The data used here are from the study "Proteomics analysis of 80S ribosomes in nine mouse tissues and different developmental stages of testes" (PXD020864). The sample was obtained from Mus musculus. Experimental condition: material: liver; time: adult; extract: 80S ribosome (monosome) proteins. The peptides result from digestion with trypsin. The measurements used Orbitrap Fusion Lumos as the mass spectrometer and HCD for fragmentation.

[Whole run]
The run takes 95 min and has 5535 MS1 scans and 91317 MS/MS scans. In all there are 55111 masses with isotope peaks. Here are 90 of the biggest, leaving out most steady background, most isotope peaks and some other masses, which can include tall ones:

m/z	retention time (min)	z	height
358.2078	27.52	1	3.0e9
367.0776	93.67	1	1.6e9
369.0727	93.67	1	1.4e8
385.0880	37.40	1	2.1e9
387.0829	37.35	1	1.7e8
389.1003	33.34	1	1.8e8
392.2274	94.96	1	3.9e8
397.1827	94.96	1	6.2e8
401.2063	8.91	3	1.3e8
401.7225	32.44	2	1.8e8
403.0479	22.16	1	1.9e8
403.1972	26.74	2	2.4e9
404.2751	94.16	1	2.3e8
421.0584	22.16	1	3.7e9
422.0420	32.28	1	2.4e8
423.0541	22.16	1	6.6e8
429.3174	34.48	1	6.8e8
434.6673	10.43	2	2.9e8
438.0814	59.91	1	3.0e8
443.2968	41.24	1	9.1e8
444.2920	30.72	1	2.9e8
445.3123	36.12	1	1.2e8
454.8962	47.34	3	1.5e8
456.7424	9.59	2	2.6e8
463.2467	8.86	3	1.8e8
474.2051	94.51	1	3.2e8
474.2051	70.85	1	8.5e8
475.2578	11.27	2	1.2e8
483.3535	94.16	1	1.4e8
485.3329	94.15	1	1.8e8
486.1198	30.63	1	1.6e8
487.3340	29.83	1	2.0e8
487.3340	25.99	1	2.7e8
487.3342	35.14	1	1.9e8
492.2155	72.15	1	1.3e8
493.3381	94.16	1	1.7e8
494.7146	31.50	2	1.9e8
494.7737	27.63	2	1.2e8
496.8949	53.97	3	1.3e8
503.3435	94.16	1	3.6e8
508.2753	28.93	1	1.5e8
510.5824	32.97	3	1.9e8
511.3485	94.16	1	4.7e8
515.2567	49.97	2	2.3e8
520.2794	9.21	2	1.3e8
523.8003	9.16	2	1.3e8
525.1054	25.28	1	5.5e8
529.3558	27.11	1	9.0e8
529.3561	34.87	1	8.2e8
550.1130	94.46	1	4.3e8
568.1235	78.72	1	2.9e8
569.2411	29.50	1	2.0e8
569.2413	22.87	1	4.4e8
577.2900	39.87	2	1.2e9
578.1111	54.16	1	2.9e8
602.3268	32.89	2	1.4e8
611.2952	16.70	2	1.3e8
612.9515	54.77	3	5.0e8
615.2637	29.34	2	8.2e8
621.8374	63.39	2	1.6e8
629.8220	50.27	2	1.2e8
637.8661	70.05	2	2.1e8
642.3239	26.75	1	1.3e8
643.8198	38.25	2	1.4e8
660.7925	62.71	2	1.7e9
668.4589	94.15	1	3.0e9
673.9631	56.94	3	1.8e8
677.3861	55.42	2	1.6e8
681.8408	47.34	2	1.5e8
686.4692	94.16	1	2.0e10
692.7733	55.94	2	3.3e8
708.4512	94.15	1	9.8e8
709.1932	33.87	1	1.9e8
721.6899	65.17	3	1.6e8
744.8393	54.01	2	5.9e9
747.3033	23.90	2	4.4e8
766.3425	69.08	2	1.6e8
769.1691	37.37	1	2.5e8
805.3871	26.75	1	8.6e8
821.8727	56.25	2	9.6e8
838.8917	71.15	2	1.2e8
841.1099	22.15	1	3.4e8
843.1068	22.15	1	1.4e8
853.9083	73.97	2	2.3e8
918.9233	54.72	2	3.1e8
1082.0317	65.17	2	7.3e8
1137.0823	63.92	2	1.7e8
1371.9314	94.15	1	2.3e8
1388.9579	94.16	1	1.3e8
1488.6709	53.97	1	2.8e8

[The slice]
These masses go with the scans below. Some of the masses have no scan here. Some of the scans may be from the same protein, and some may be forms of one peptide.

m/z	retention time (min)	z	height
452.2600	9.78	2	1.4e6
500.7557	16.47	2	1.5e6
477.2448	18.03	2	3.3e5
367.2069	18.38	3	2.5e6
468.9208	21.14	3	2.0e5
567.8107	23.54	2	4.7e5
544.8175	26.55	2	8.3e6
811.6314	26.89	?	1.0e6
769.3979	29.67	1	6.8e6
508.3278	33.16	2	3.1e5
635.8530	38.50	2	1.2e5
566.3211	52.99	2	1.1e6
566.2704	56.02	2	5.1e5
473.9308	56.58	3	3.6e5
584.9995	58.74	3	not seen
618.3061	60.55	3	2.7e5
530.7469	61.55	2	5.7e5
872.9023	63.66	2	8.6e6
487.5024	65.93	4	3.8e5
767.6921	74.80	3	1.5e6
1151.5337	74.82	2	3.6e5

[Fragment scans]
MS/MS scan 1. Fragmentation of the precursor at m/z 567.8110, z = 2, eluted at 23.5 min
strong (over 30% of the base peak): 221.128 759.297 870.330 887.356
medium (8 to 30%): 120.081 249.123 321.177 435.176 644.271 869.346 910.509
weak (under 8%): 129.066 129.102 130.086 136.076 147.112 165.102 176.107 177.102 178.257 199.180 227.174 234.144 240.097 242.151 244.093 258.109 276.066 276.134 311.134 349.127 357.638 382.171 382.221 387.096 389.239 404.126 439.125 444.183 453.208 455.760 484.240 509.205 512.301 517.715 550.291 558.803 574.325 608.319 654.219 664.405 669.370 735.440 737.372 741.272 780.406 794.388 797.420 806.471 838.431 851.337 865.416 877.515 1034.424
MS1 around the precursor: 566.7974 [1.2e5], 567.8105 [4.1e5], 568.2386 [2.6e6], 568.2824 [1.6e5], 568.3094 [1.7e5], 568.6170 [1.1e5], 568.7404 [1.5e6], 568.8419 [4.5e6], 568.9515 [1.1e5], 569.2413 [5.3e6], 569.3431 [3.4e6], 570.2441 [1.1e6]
Possible identities:
1. EQAAAFKLEK (very likely)
From: ATP-dependent RNA helicase DHX29 (Dhx29, Q6PGC1)
Annotation: [(147.112, "y1"), (389.239, "y3"), (664.405, "y5"), (735.440, "y6"), (806.471, "y7"), (877.515, "y8"), (258.109, "b2"), (129.102, "y1-H2O"), (130.086, "y1-NH3"), (240.097, "b2-H2O"), (311.134, "b3-H2O"), (382.171, "b4-H2O"), (453.208, "b5-H2O"), (558.803, "precursor-H2O^2"), (120.081, "Imm-F")]
Likely co-fragmented peptide: TFQDC[+57.0215]YSSK, 2+, precursor 568.24. Ions: y2 234.144, b2 249.123, y3 321.177, y4 484.240, y5 644.271, y6 759.297, y7 887.356, y8 1034.424

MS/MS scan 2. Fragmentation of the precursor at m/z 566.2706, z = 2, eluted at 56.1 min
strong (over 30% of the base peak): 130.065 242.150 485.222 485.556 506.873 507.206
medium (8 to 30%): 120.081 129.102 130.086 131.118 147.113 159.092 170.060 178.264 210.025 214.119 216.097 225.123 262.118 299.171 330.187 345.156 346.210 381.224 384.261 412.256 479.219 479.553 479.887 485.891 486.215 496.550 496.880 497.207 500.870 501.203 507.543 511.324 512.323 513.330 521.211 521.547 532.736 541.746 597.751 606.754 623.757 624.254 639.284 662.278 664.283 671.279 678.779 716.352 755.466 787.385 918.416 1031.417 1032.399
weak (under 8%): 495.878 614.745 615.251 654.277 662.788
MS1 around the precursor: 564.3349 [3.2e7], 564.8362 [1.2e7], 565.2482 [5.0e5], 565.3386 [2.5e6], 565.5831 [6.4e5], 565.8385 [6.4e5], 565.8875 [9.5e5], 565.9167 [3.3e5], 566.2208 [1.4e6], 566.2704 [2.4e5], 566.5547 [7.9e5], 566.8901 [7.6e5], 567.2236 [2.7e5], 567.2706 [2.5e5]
Possible identities:
1. [+43.0058]-GLMAFEHQR (long shot)
From: Neutral alpha-glucosidase AB (Ganab, Q8BHN3), if the peptide is right
Annotation: [(716.352, "y5"), (787.385, "y6"), (918.416, "y7"), (214.119, "b2"), (345.156, "b3"), (479.219, "b8^2"), (120.081, "Imm-F")]

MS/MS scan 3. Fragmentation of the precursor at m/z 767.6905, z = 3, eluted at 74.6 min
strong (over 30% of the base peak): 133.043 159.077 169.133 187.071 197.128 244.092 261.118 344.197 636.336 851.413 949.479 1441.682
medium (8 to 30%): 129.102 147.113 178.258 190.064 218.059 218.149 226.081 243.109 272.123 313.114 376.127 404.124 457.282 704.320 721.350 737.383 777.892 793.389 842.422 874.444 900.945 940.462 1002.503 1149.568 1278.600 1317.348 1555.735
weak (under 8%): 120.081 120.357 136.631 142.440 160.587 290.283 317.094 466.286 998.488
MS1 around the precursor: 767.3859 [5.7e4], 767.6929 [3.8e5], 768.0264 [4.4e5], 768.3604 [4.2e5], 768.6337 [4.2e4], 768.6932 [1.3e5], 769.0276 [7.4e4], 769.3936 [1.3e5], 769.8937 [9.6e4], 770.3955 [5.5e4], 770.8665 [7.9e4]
Possible identities:
1. DAGC[+57.0215]PVFLYEFQHTPSSFAK (near certain)
From: Carboxylesterase 3A (Ces3a, Q63880) (or a close relative)
Annotation: [(147.113, "y1"), (218.149, "y2"), (636.336, "y6"), (737.383, "y7"), (874.444, "y8"), (1002.503, "y9"), (1149.568, "y10"), (1278.600, "y11"), (1441.682, "y12"), (721.350, "y12^2"), (777.892, "y13^2"), (851.413, "y14^2"), (900.945, "y15^2"), (949.479, "y16^2"), (187.071, "b2"), (244.092, "b3"), (404.124, "b4"), (129.102, "y1-H2O"), (842.422, "y14-H2O^2"), (940.462, "y16-H2O^2"), (226.081, "b3-H2O"), (159.077, "a2"), (376.127, "a4"), (169.133, "internal PV-CO"), (190.064, "internal GC[+57.0215]-CO"), (197.128, "internal PV"), (218.059, "internal GC[+57.0215]"), (272.123, "internal PSS"), (344.197, "internal PVF"), (457.282, "internal PVFL"), (120.081, "Imm-F"), (133.043, "Imm-C(cam)")]

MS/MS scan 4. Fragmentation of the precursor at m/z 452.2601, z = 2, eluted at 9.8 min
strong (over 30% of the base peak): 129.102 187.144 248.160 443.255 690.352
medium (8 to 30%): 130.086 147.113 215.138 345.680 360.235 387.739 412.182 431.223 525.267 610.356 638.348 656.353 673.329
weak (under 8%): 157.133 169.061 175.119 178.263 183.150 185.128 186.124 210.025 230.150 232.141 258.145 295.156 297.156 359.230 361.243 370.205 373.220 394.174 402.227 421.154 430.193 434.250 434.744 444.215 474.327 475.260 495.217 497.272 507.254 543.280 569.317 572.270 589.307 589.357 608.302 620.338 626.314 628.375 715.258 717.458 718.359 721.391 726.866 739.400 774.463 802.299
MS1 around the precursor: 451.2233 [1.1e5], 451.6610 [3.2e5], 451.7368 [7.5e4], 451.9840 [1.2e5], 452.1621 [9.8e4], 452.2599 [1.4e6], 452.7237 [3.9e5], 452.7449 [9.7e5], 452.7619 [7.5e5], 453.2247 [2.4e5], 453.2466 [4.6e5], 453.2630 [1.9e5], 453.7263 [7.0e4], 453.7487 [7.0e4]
Possible identities:
1. EGKDLITK (near certain)
From: Carboxylesterase 3A (Ces3a, Q63880)
Annotation: [(147.113, "y1"), (248.160, "y2"), (361.243, "y3"), (474.327, "y4"), (589.357, "y5"), (717.458, "y6"), (359.230, "y6^2"), (774.463, "y7"), (387.739, "y7^2"), (430.193, "b4"), (543.280, "b5"), (656.353, "b6"), (129.102, "y1-H2O"), (130.086, "y1-NH3"), (230.150, "y2-H2O"), (169.061, "b2-H2O"), (297.156, "b3-H2O"), (412.182, "b4-H2O"), (525.267, "b5-H2O"), (638.348, "b6-H2O"), (739.400, "b7-H2O"), (370.205, "b7-H2O^2"), (443.255, "precursor-H2O^2"), (186.124, "internal GK"), (187.144, "internal IT-CO"), (215.138, "internal IT")]

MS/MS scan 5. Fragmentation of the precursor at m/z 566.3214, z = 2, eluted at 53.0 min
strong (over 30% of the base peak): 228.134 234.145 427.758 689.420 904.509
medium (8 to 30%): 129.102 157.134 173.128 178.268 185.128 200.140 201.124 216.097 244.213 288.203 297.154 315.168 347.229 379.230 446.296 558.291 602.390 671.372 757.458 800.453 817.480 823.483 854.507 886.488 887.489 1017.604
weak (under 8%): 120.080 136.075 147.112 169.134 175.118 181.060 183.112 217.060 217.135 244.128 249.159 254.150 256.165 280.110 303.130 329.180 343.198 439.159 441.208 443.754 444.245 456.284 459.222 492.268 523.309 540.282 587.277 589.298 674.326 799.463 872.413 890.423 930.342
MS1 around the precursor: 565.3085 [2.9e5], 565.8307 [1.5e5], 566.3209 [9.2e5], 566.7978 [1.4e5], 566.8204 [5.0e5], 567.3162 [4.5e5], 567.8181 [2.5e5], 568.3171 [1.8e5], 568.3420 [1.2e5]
Possible identities:
1. [+43.0058]-AISQSGVVISK (likely)
From: Carboxylesterase 3A (Ces3a, Q63880), if the peptide is right
Annotation: [(147.112, "y1"), (234.145, "y2"), (347.229, "y3"), (446.296, "y4"), (602.390, "y6"), (689.420, "y7"), (817.480, "y8"), (904.509, "y9"), (228.134, "b2"), (315.168, "b3"), (587.277, "b6"), (129.102, "y1-H2O"), (799.463, "y8-H2O"), (800.453, "y8-NH3"), (887.489, "y9-NH3"), (443.754, "y9-H2O^2"), (444.245, "y9-NH3^2"), (297.154, "b3-H2O"), (200.140, "a2"), (173.128, "internal IS-CO"), (183.112, "internal IS-H2O"), (201.124, "internal IS"), (216.097, "internal SQ"), (244.128, "internal SGV"), (256.165, "internal GVV"), (303.130, "internal SQS"), (329.180, "internal ISQ"), (343.198, "internal SGVV")]

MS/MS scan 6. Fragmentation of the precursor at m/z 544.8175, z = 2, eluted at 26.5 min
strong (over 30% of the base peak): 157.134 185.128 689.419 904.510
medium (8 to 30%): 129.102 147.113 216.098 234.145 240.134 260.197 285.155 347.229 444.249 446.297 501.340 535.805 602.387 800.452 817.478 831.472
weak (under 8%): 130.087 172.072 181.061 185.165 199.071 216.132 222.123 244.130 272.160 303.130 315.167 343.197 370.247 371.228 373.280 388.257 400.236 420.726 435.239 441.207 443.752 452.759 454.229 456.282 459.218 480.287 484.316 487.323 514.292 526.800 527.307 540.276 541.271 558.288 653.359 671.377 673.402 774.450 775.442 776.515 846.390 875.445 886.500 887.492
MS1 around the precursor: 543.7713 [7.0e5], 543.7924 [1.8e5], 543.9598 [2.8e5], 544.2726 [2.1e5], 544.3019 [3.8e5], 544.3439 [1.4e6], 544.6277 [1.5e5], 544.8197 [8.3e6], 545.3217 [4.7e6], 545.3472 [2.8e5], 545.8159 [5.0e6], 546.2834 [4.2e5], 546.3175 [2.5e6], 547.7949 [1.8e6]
Possible identities:
1. AISQSGVVISK (near certain)
From: Carboxylesterase 3A (Ces3a, Q63880)
Annotation: [(147.113, "y1"), (234.145, "y2"), (347.229, "y3"), (446.297, "y4"), (602.387, "y6"), (689.419, "y7"), (817.478, "y8"), (904.510, "y9"), (452.759, "y9^2"), (185.128, "b2"), (272.160, "b3"), (129.102, "y1-H2O"), (130.087, "y1-NH3"), (216.132, "y2-H2O"), (800.452, "y8-NH3"), (400.236, "y8-H2O^2"), (886.500, "y9-H2O"), (443.752, "y9-H2O^2"), (444.249, "y9-NH3^2"), (157.134, "a2"), (216.098, "internal SQ"), (244.130, "internal SGV"), (303.130, "internal SQS"), (343.197, "internal SGVV")]

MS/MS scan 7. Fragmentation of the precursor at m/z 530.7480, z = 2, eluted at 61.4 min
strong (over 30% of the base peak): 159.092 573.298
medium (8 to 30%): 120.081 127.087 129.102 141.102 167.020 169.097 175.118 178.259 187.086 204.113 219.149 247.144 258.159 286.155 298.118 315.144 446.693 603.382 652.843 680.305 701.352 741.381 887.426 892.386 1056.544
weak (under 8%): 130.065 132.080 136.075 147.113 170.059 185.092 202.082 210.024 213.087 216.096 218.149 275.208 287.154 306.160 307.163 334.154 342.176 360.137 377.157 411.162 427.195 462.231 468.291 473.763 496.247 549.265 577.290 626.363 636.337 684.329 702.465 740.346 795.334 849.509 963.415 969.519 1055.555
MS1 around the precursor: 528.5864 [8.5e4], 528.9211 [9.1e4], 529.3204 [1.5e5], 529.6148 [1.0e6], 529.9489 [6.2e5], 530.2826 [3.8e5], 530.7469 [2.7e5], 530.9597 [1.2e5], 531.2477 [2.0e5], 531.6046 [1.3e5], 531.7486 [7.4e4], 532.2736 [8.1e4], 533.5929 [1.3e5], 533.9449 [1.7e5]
Possible identities:
1. [+42.0106]-MWQPATER (very likely)
From: PTB-containing, cubilin and LRP1-interacting protein (Pid1, Q3UBG2)
Annotation: [(175.118, "y1"), (573.298, "y5"), (287.154, "y5^2"), (701.352, "y6"), (887.426, "y7"), (360.137, "b2"), (286.155, "y2-H2O"), (684.329, "y6-NH3"), (342.176, "y6-H2O^2"), (159.092, "Imm-W")]

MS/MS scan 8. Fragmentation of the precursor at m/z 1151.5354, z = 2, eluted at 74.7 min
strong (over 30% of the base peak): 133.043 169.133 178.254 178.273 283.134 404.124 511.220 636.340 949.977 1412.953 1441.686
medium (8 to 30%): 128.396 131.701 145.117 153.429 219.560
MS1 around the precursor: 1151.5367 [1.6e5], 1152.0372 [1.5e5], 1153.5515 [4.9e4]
Possible identities:
1. DAGC[+57.0215]PVFLYEFQHTPSSFAK selected as M+1 (toss-up)
From: Carboxylesterase 3A (Ces3a, Q63880) (or a close relative), if the peptide is right
Annotation: [(636.340, "y6"), (1441.686, "y12"), (404.124, "b4"), (133.043, "Imm-C(cam)")]

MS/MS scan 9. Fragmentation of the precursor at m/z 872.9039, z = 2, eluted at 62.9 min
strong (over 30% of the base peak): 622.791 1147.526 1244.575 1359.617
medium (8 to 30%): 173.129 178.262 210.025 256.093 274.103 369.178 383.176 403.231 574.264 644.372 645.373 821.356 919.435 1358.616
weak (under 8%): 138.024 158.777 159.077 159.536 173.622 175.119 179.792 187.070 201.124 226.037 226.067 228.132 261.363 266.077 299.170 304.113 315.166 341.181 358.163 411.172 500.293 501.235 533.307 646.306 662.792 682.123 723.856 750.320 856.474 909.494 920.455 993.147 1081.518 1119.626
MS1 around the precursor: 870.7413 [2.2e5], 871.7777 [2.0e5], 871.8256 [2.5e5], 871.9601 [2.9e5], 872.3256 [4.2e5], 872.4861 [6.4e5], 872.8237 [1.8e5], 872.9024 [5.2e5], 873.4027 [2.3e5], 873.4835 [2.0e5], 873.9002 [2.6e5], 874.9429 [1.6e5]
Possible identities:
1. DASINPPMC[+57.0215]LQDVER (near certain)
From: Carboxylesterase 3A (Ces3a, Q63880)
Annotation: [(175.119, "y1"), (403.231, "y3"), (646.306, "y5"), (919.435, "y7"), (1147.526, "y9"), (574.264, "y9^2"), (1244.575, "y10"), (622.791, "y10^2"), (1358.616, "y11"), (187.070, "b2"), (274.103, "b3"), (501.235, "b5"), (256.093, "b3-H2O"), (369.178, "b4-H2O"), (159.077, "a2"), (173.129, "internal SI-CO"), (201.124, "internal SI"), (315.166, "internal SIN"), (1359.617, "y11 13C")]

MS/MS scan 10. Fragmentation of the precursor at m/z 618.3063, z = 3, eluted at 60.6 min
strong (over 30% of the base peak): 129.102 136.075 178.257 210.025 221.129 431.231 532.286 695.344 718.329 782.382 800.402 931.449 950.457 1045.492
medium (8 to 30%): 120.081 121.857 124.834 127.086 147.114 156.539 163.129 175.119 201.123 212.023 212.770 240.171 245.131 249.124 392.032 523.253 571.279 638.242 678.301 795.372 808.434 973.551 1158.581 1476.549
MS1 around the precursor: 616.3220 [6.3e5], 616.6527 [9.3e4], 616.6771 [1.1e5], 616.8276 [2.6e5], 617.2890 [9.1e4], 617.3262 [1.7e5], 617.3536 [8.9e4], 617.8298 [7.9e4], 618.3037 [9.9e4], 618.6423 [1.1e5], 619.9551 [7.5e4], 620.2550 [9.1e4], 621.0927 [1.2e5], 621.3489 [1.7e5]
Possible identities:
1. NGFRPLDMNLYTQQR (near certain)
From: La-related protein 4B (Larp4b, Q6A0A2)
Annotation: [(175.119, "y1"), (431.231, "y3"), (532.286, "y4"), (695.344, "y5"), (808.434, "y6"), (800.402, "b7"), (931.449, "b8"), (1045.492, "b9"), (523.253, "b9^2"), (1158.581, "b10"), (782.382, "b7-H2O"), (571.279, "b10-NH3^2"), (120.081, "Imm-F"), (136.075, "Imm-Y")]

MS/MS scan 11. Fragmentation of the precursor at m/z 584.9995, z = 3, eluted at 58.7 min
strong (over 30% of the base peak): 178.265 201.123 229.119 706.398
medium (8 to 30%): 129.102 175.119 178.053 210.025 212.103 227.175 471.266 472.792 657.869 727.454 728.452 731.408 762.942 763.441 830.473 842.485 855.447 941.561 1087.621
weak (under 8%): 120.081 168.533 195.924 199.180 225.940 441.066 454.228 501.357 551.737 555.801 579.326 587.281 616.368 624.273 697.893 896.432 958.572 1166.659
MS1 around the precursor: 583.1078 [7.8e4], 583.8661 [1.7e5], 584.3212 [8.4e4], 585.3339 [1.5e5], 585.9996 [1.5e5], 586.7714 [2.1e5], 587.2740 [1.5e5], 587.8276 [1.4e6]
Possible identities:
1. DIIPNIEKVDDVVKR (near certain)
From: Small ribosomal subunit protein uS15m (Mrps15, Q9DC71)
Annotation: [(175.119, "y1"), (501.357, "y4"), (616.368, "y5"), (731.408, "y6"), (830.473, "y7"), (958.572, "y8"), (1087.621, "y9"), (657.869, "y11^2"), (706.398, "y12^2"), (762.942, "y13^2"), (229.119, "b2"), (471.266, "y8-NH3^2"), (697.893, "y12-NH3^2"), (201.123, "a2"), (579.326, "precursor-NH3^3"), (199.180, "internal II-CO"), (212.103, "internal PN"), (227.175, "internal II"), (454.228, "internal PNIE"), (763.441, "y13^2 13C")]

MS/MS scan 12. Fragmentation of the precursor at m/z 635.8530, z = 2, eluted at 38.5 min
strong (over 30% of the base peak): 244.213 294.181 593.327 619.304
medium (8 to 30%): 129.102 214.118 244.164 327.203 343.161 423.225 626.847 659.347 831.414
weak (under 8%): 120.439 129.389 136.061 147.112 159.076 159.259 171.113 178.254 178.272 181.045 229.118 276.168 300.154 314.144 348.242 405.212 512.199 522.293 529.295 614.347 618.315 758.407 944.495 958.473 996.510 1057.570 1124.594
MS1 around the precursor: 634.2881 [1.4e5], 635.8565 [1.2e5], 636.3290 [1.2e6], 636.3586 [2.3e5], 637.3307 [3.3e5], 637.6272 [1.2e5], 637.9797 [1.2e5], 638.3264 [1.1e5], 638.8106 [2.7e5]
Possible identities:
1. [+43.0058]-AVLIDKDQTPK (likely)
From: 3-hydroxyisobutyryl-CoA hydrolase, mitochondrial (Hibch, Q8QZS1), if the peptide is right
Annotation: [(147.112, "y1"), (244.164, "y2"), (831.414, "y7"), (944.495, "y8"), (1057.570, "y9"), (529.295, "y9^2"), (214.118, "b2"), (327.203, "b3"), (1124.594, "b10"), (129.102, "y1-H2O"), (626.847, "precursor-H2O^2")]

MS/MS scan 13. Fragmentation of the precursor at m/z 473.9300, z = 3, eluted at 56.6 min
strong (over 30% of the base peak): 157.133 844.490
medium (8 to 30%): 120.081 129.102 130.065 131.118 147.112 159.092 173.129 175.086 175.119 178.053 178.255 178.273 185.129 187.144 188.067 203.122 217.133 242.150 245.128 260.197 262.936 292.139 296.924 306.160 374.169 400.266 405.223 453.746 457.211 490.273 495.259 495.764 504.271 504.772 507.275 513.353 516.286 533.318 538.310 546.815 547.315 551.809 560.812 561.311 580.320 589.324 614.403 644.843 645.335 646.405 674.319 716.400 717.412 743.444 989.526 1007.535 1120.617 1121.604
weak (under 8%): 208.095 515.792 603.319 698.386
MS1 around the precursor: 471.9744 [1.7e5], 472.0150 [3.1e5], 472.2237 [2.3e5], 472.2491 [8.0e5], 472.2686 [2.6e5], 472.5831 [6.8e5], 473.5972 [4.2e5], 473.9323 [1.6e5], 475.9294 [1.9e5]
Possible identities:
1. LQFWTETLPRK selected as M+1 (near certain)
From: Carboxylesterase 3A (Ces3a, Q63880) (or a close relative)
Annotation: [(147.112, "y1"), (400.266, "y3"), (513.353, "y4"), (614.403, "y5"), (743.444, "y6"), (844.490, "y7"), (515.792, "y8^2"), (589.324, "y9^2"), (242.150, "b2"), (129.102, "y1-H2O"), (507.275, "y8-NH3^2"), (580.320, "y9-H2O^2"), (644.843, "y10-NH3^2"), (120.081, "Imm-F"), (159.092, "Imm-W")]

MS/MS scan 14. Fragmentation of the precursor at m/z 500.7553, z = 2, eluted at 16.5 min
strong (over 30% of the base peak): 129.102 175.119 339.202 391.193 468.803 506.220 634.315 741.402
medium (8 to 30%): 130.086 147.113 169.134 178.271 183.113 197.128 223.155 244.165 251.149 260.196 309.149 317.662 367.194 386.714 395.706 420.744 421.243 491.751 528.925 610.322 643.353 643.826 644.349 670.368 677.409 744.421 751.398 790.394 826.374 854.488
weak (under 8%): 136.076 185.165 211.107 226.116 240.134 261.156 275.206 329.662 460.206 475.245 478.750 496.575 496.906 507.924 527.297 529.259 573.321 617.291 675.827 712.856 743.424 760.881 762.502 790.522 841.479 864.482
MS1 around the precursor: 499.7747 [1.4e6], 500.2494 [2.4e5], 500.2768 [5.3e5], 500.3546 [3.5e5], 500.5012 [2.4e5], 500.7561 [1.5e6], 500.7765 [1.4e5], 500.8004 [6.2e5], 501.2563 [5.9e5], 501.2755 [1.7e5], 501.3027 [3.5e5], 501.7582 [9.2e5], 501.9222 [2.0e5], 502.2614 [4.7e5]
Possible identities:
1. [-17.0265]-QVGVKDTDR (near certain)
From: Carboxylesterase 3A (Ces3a, Q63880) (or a close relative)
Annotation: [(175.119, "y1"), (391.193, "y3"), (506.220, "y4"), (634.315, "y5"), (317.662, "y5^2"), (395.706, "y7^2"), (211.107, "b2"), (367.194, "b4"), (610.322, "b6"), (617.291, "y5-NH3"), (309.149, "y5-NH3^2"), (183.113, "a2"), (240.134, "a3"), (339.202, "a4"), (491.751, "precursor-H2O^2"), (460.206, "internal KDTD")]

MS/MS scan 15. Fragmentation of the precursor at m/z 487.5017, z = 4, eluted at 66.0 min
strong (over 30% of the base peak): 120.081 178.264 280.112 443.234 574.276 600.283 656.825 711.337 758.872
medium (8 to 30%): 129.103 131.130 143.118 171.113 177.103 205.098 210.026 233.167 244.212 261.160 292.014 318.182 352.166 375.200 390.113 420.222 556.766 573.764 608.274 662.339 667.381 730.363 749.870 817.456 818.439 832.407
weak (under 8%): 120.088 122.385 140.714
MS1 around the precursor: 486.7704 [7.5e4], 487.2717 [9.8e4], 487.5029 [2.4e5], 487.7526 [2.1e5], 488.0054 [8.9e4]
Possible identities:
1. LGIFGFLSTGDKHMPGNR (near certain)
From: Carboxylesterase 3A (Ces3a, Q63880) (or a close relative)
Annotation: [(443.234, "y4"), (574.276, "y5"), (711.337, "y6"), (420.222, "y7^2"), (556.766, "y10^2"), (600.283, "y11^2"), (656.825, "y12^2"), (730.363, "y13^2"), (758.872, "y14^2"), (832.407, "y15^2"), (171.113, "b2"), (749.870, "y14-H2O^2"), (817.456, "b8-H2O"), (143.118, "a2"), (177.103, "internal FG-CO"), (205.098, "internal FG"), (233.167, "internal IF-CO"), (261.160, "internal IF"), (318.182, "internal GIF"), (352.166, "internal FGF"), (375.200, "internal GIFG"), (120.081, "Imm-F")]

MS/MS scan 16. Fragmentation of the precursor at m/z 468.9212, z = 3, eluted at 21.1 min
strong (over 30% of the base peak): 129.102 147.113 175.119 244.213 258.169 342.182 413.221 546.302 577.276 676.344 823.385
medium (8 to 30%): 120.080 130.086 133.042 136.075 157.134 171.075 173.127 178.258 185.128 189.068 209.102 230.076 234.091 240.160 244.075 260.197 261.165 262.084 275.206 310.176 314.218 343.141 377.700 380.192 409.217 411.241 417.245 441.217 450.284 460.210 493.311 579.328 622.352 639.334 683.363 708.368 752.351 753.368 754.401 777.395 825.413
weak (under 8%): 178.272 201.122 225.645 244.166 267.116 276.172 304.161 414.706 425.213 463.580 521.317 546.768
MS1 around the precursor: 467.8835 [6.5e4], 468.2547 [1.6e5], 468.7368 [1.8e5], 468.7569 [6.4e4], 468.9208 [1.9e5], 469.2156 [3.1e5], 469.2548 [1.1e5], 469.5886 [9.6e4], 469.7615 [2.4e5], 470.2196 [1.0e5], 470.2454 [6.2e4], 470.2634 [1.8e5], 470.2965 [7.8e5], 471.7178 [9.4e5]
Possible identities:
1. KLAHAMMEAFKK (very likely)
From: PTB-containing, cubilin and LRP1-interacting protein (Pid1, Q3UBG2)
Annotation: [(147.113, "y1"), (275.206, "y2"), (493.311, "y4"), (622.352, "y5"), (546.768, "y9^2"), (450.284, "b4"), (225.645, "b4^2"), (521.317, "b5"), (261.165, "b5^2"), (129.102, "y1-H2O"), (130.086, "y1-NH3"), (120.080, "Imm-F")]

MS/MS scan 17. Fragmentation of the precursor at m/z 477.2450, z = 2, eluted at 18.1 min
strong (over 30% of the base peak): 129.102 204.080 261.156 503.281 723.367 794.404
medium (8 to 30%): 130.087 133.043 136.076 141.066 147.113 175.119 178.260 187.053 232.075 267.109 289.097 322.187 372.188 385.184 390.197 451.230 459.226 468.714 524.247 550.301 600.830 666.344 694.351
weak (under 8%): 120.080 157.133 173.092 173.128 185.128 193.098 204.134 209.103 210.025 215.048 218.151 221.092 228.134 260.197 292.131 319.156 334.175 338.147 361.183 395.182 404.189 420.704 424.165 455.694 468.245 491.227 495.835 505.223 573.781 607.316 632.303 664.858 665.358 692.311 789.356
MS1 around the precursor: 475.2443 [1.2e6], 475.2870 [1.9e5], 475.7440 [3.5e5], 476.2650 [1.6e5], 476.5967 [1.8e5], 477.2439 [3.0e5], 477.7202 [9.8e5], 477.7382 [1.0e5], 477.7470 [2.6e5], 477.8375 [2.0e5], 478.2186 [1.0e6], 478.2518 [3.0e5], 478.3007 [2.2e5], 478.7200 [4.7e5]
Possible identities:
1. KMGSIFDR (toss-up)
From: Smoothelin (Smtn, Q921U8), if the peptide is right
Annotation: [(175.119, "y1"), (550.301, "y4"), (694.351, "y6"), (404.189, "b4"), (390.197, "b7^2"), (468.245, "precursor-H2O^2"), (120.080, "Imm-F")]

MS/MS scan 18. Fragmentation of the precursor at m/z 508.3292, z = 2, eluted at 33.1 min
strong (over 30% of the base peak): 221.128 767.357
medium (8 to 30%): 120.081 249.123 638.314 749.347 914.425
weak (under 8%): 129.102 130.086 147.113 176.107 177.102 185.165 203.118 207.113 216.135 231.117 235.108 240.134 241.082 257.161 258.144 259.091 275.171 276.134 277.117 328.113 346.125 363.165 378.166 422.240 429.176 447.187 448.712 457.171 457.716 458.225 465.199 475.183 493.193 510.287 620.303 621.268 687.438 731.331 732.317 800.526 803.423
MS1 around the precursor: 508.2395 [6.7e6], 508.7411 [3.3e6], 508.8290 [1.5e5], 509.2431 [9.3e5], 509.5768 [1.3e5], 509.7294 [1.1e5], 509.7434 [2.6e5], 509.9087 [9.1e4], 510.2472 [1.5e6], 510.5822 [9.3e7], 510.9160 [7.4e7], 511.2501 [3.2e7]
Possible identities:
1. SKLNVLTLK (very likely)
From: PTB-containing, cubilin and LRP1-interacting protein (Pid1, Q3UBG2)
Annotation: [(147.113, "y1"), (687.438, "y6"), (800.526, "y7"), (216.135, "b2"), (129.102, "y1-H2O"), (130.086, "y1-NH3")]
Likely co-fragmented peptide: TFEESFQK, 2+, precursor 508.24. Ions: b2 249.123, y2 275.171, b3 378.166, y3 422.240, y5 638.314, y6 767.357, y7 914.425

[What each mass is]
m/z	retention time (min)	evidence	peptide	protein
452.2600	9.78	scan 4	EGKDLITK	Ces3a
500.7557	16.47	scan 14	[-17.0265]-QVGVKDTDR	Ces3a (or a close relative)
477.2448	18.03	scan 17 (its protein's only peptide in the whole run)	KMGSIFDR (uncertain)	Smtn, if the peptide is right (rests on one peptide)
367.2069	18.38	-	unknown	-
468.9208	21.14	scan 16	KLAHAMMEAFKK	Pid1
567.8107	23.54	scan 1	EQAAAFKLEK	Dhx29
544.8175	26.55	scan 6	AISQSGVVISK	Ces3a
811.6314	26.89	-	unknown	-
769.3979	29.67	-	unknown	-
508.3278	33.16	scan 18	SKLNVLTLK	Pid1
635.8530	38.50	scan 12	[+43.0058]-AVLIDKDQTPK (uncertain)	Hibch, if the peptide is right
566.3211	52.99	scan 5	[+43.0058]-AISQSGVVISK (uncertain)	Ces3a, if the peptide is right
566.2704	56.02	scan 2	[+43.0058]-GLMAFEHQR (only a guess)	Ganab, if the peptide is right
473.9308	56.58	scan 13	LQFWTETLPRK selected as M+1	Ces3a (or a close relative)
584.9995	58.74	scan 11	DIIPNIEKVDDVVKR	Mrps15
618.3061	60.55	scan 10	NGFRPLDMNLYTQQR	Larp4b
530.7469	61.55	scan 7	[+42.0106]-MWQPATER	Pid1
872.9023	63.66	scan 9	DASINPPMC[+57.0215]LQDVER	Ces3a
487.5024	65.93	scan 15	LGIFGFLSTGDKHMPGNR	Ces3a (or a close relative)
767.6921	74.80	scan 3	DAGC[+57.0215]PVFLYEFQHTPSSFAK	Ces3a (or a close relative)
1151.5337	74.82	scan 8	DAGC[+57.0215]PVFLYEFQHTPSSFAK selected as M+1 (uncertain)	Ces3a (or a close relative), if the peptide is right

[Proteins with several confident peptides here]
- Scans 3, 4, 6, 9, 13, 14 and 15: 7 peptides of Carboxylesterase 3A (Ces3a, Q63880). These scans cover residues 50-58, 92-106, 183-200, 254-264, 300-307, 431-450 and 544-554 of its 571 residues. 4 of the peptides could also come from a close relative. Scans 5 and 8 may belong here too.
- Scans 7, 16 and 18: 3 peptides of PTB-containing, cubilin and LRP1-interacting protein (Pid1, Q3UBG2). These scans cover residues 1-8, 18-26 and 177-188 of its 217 residues.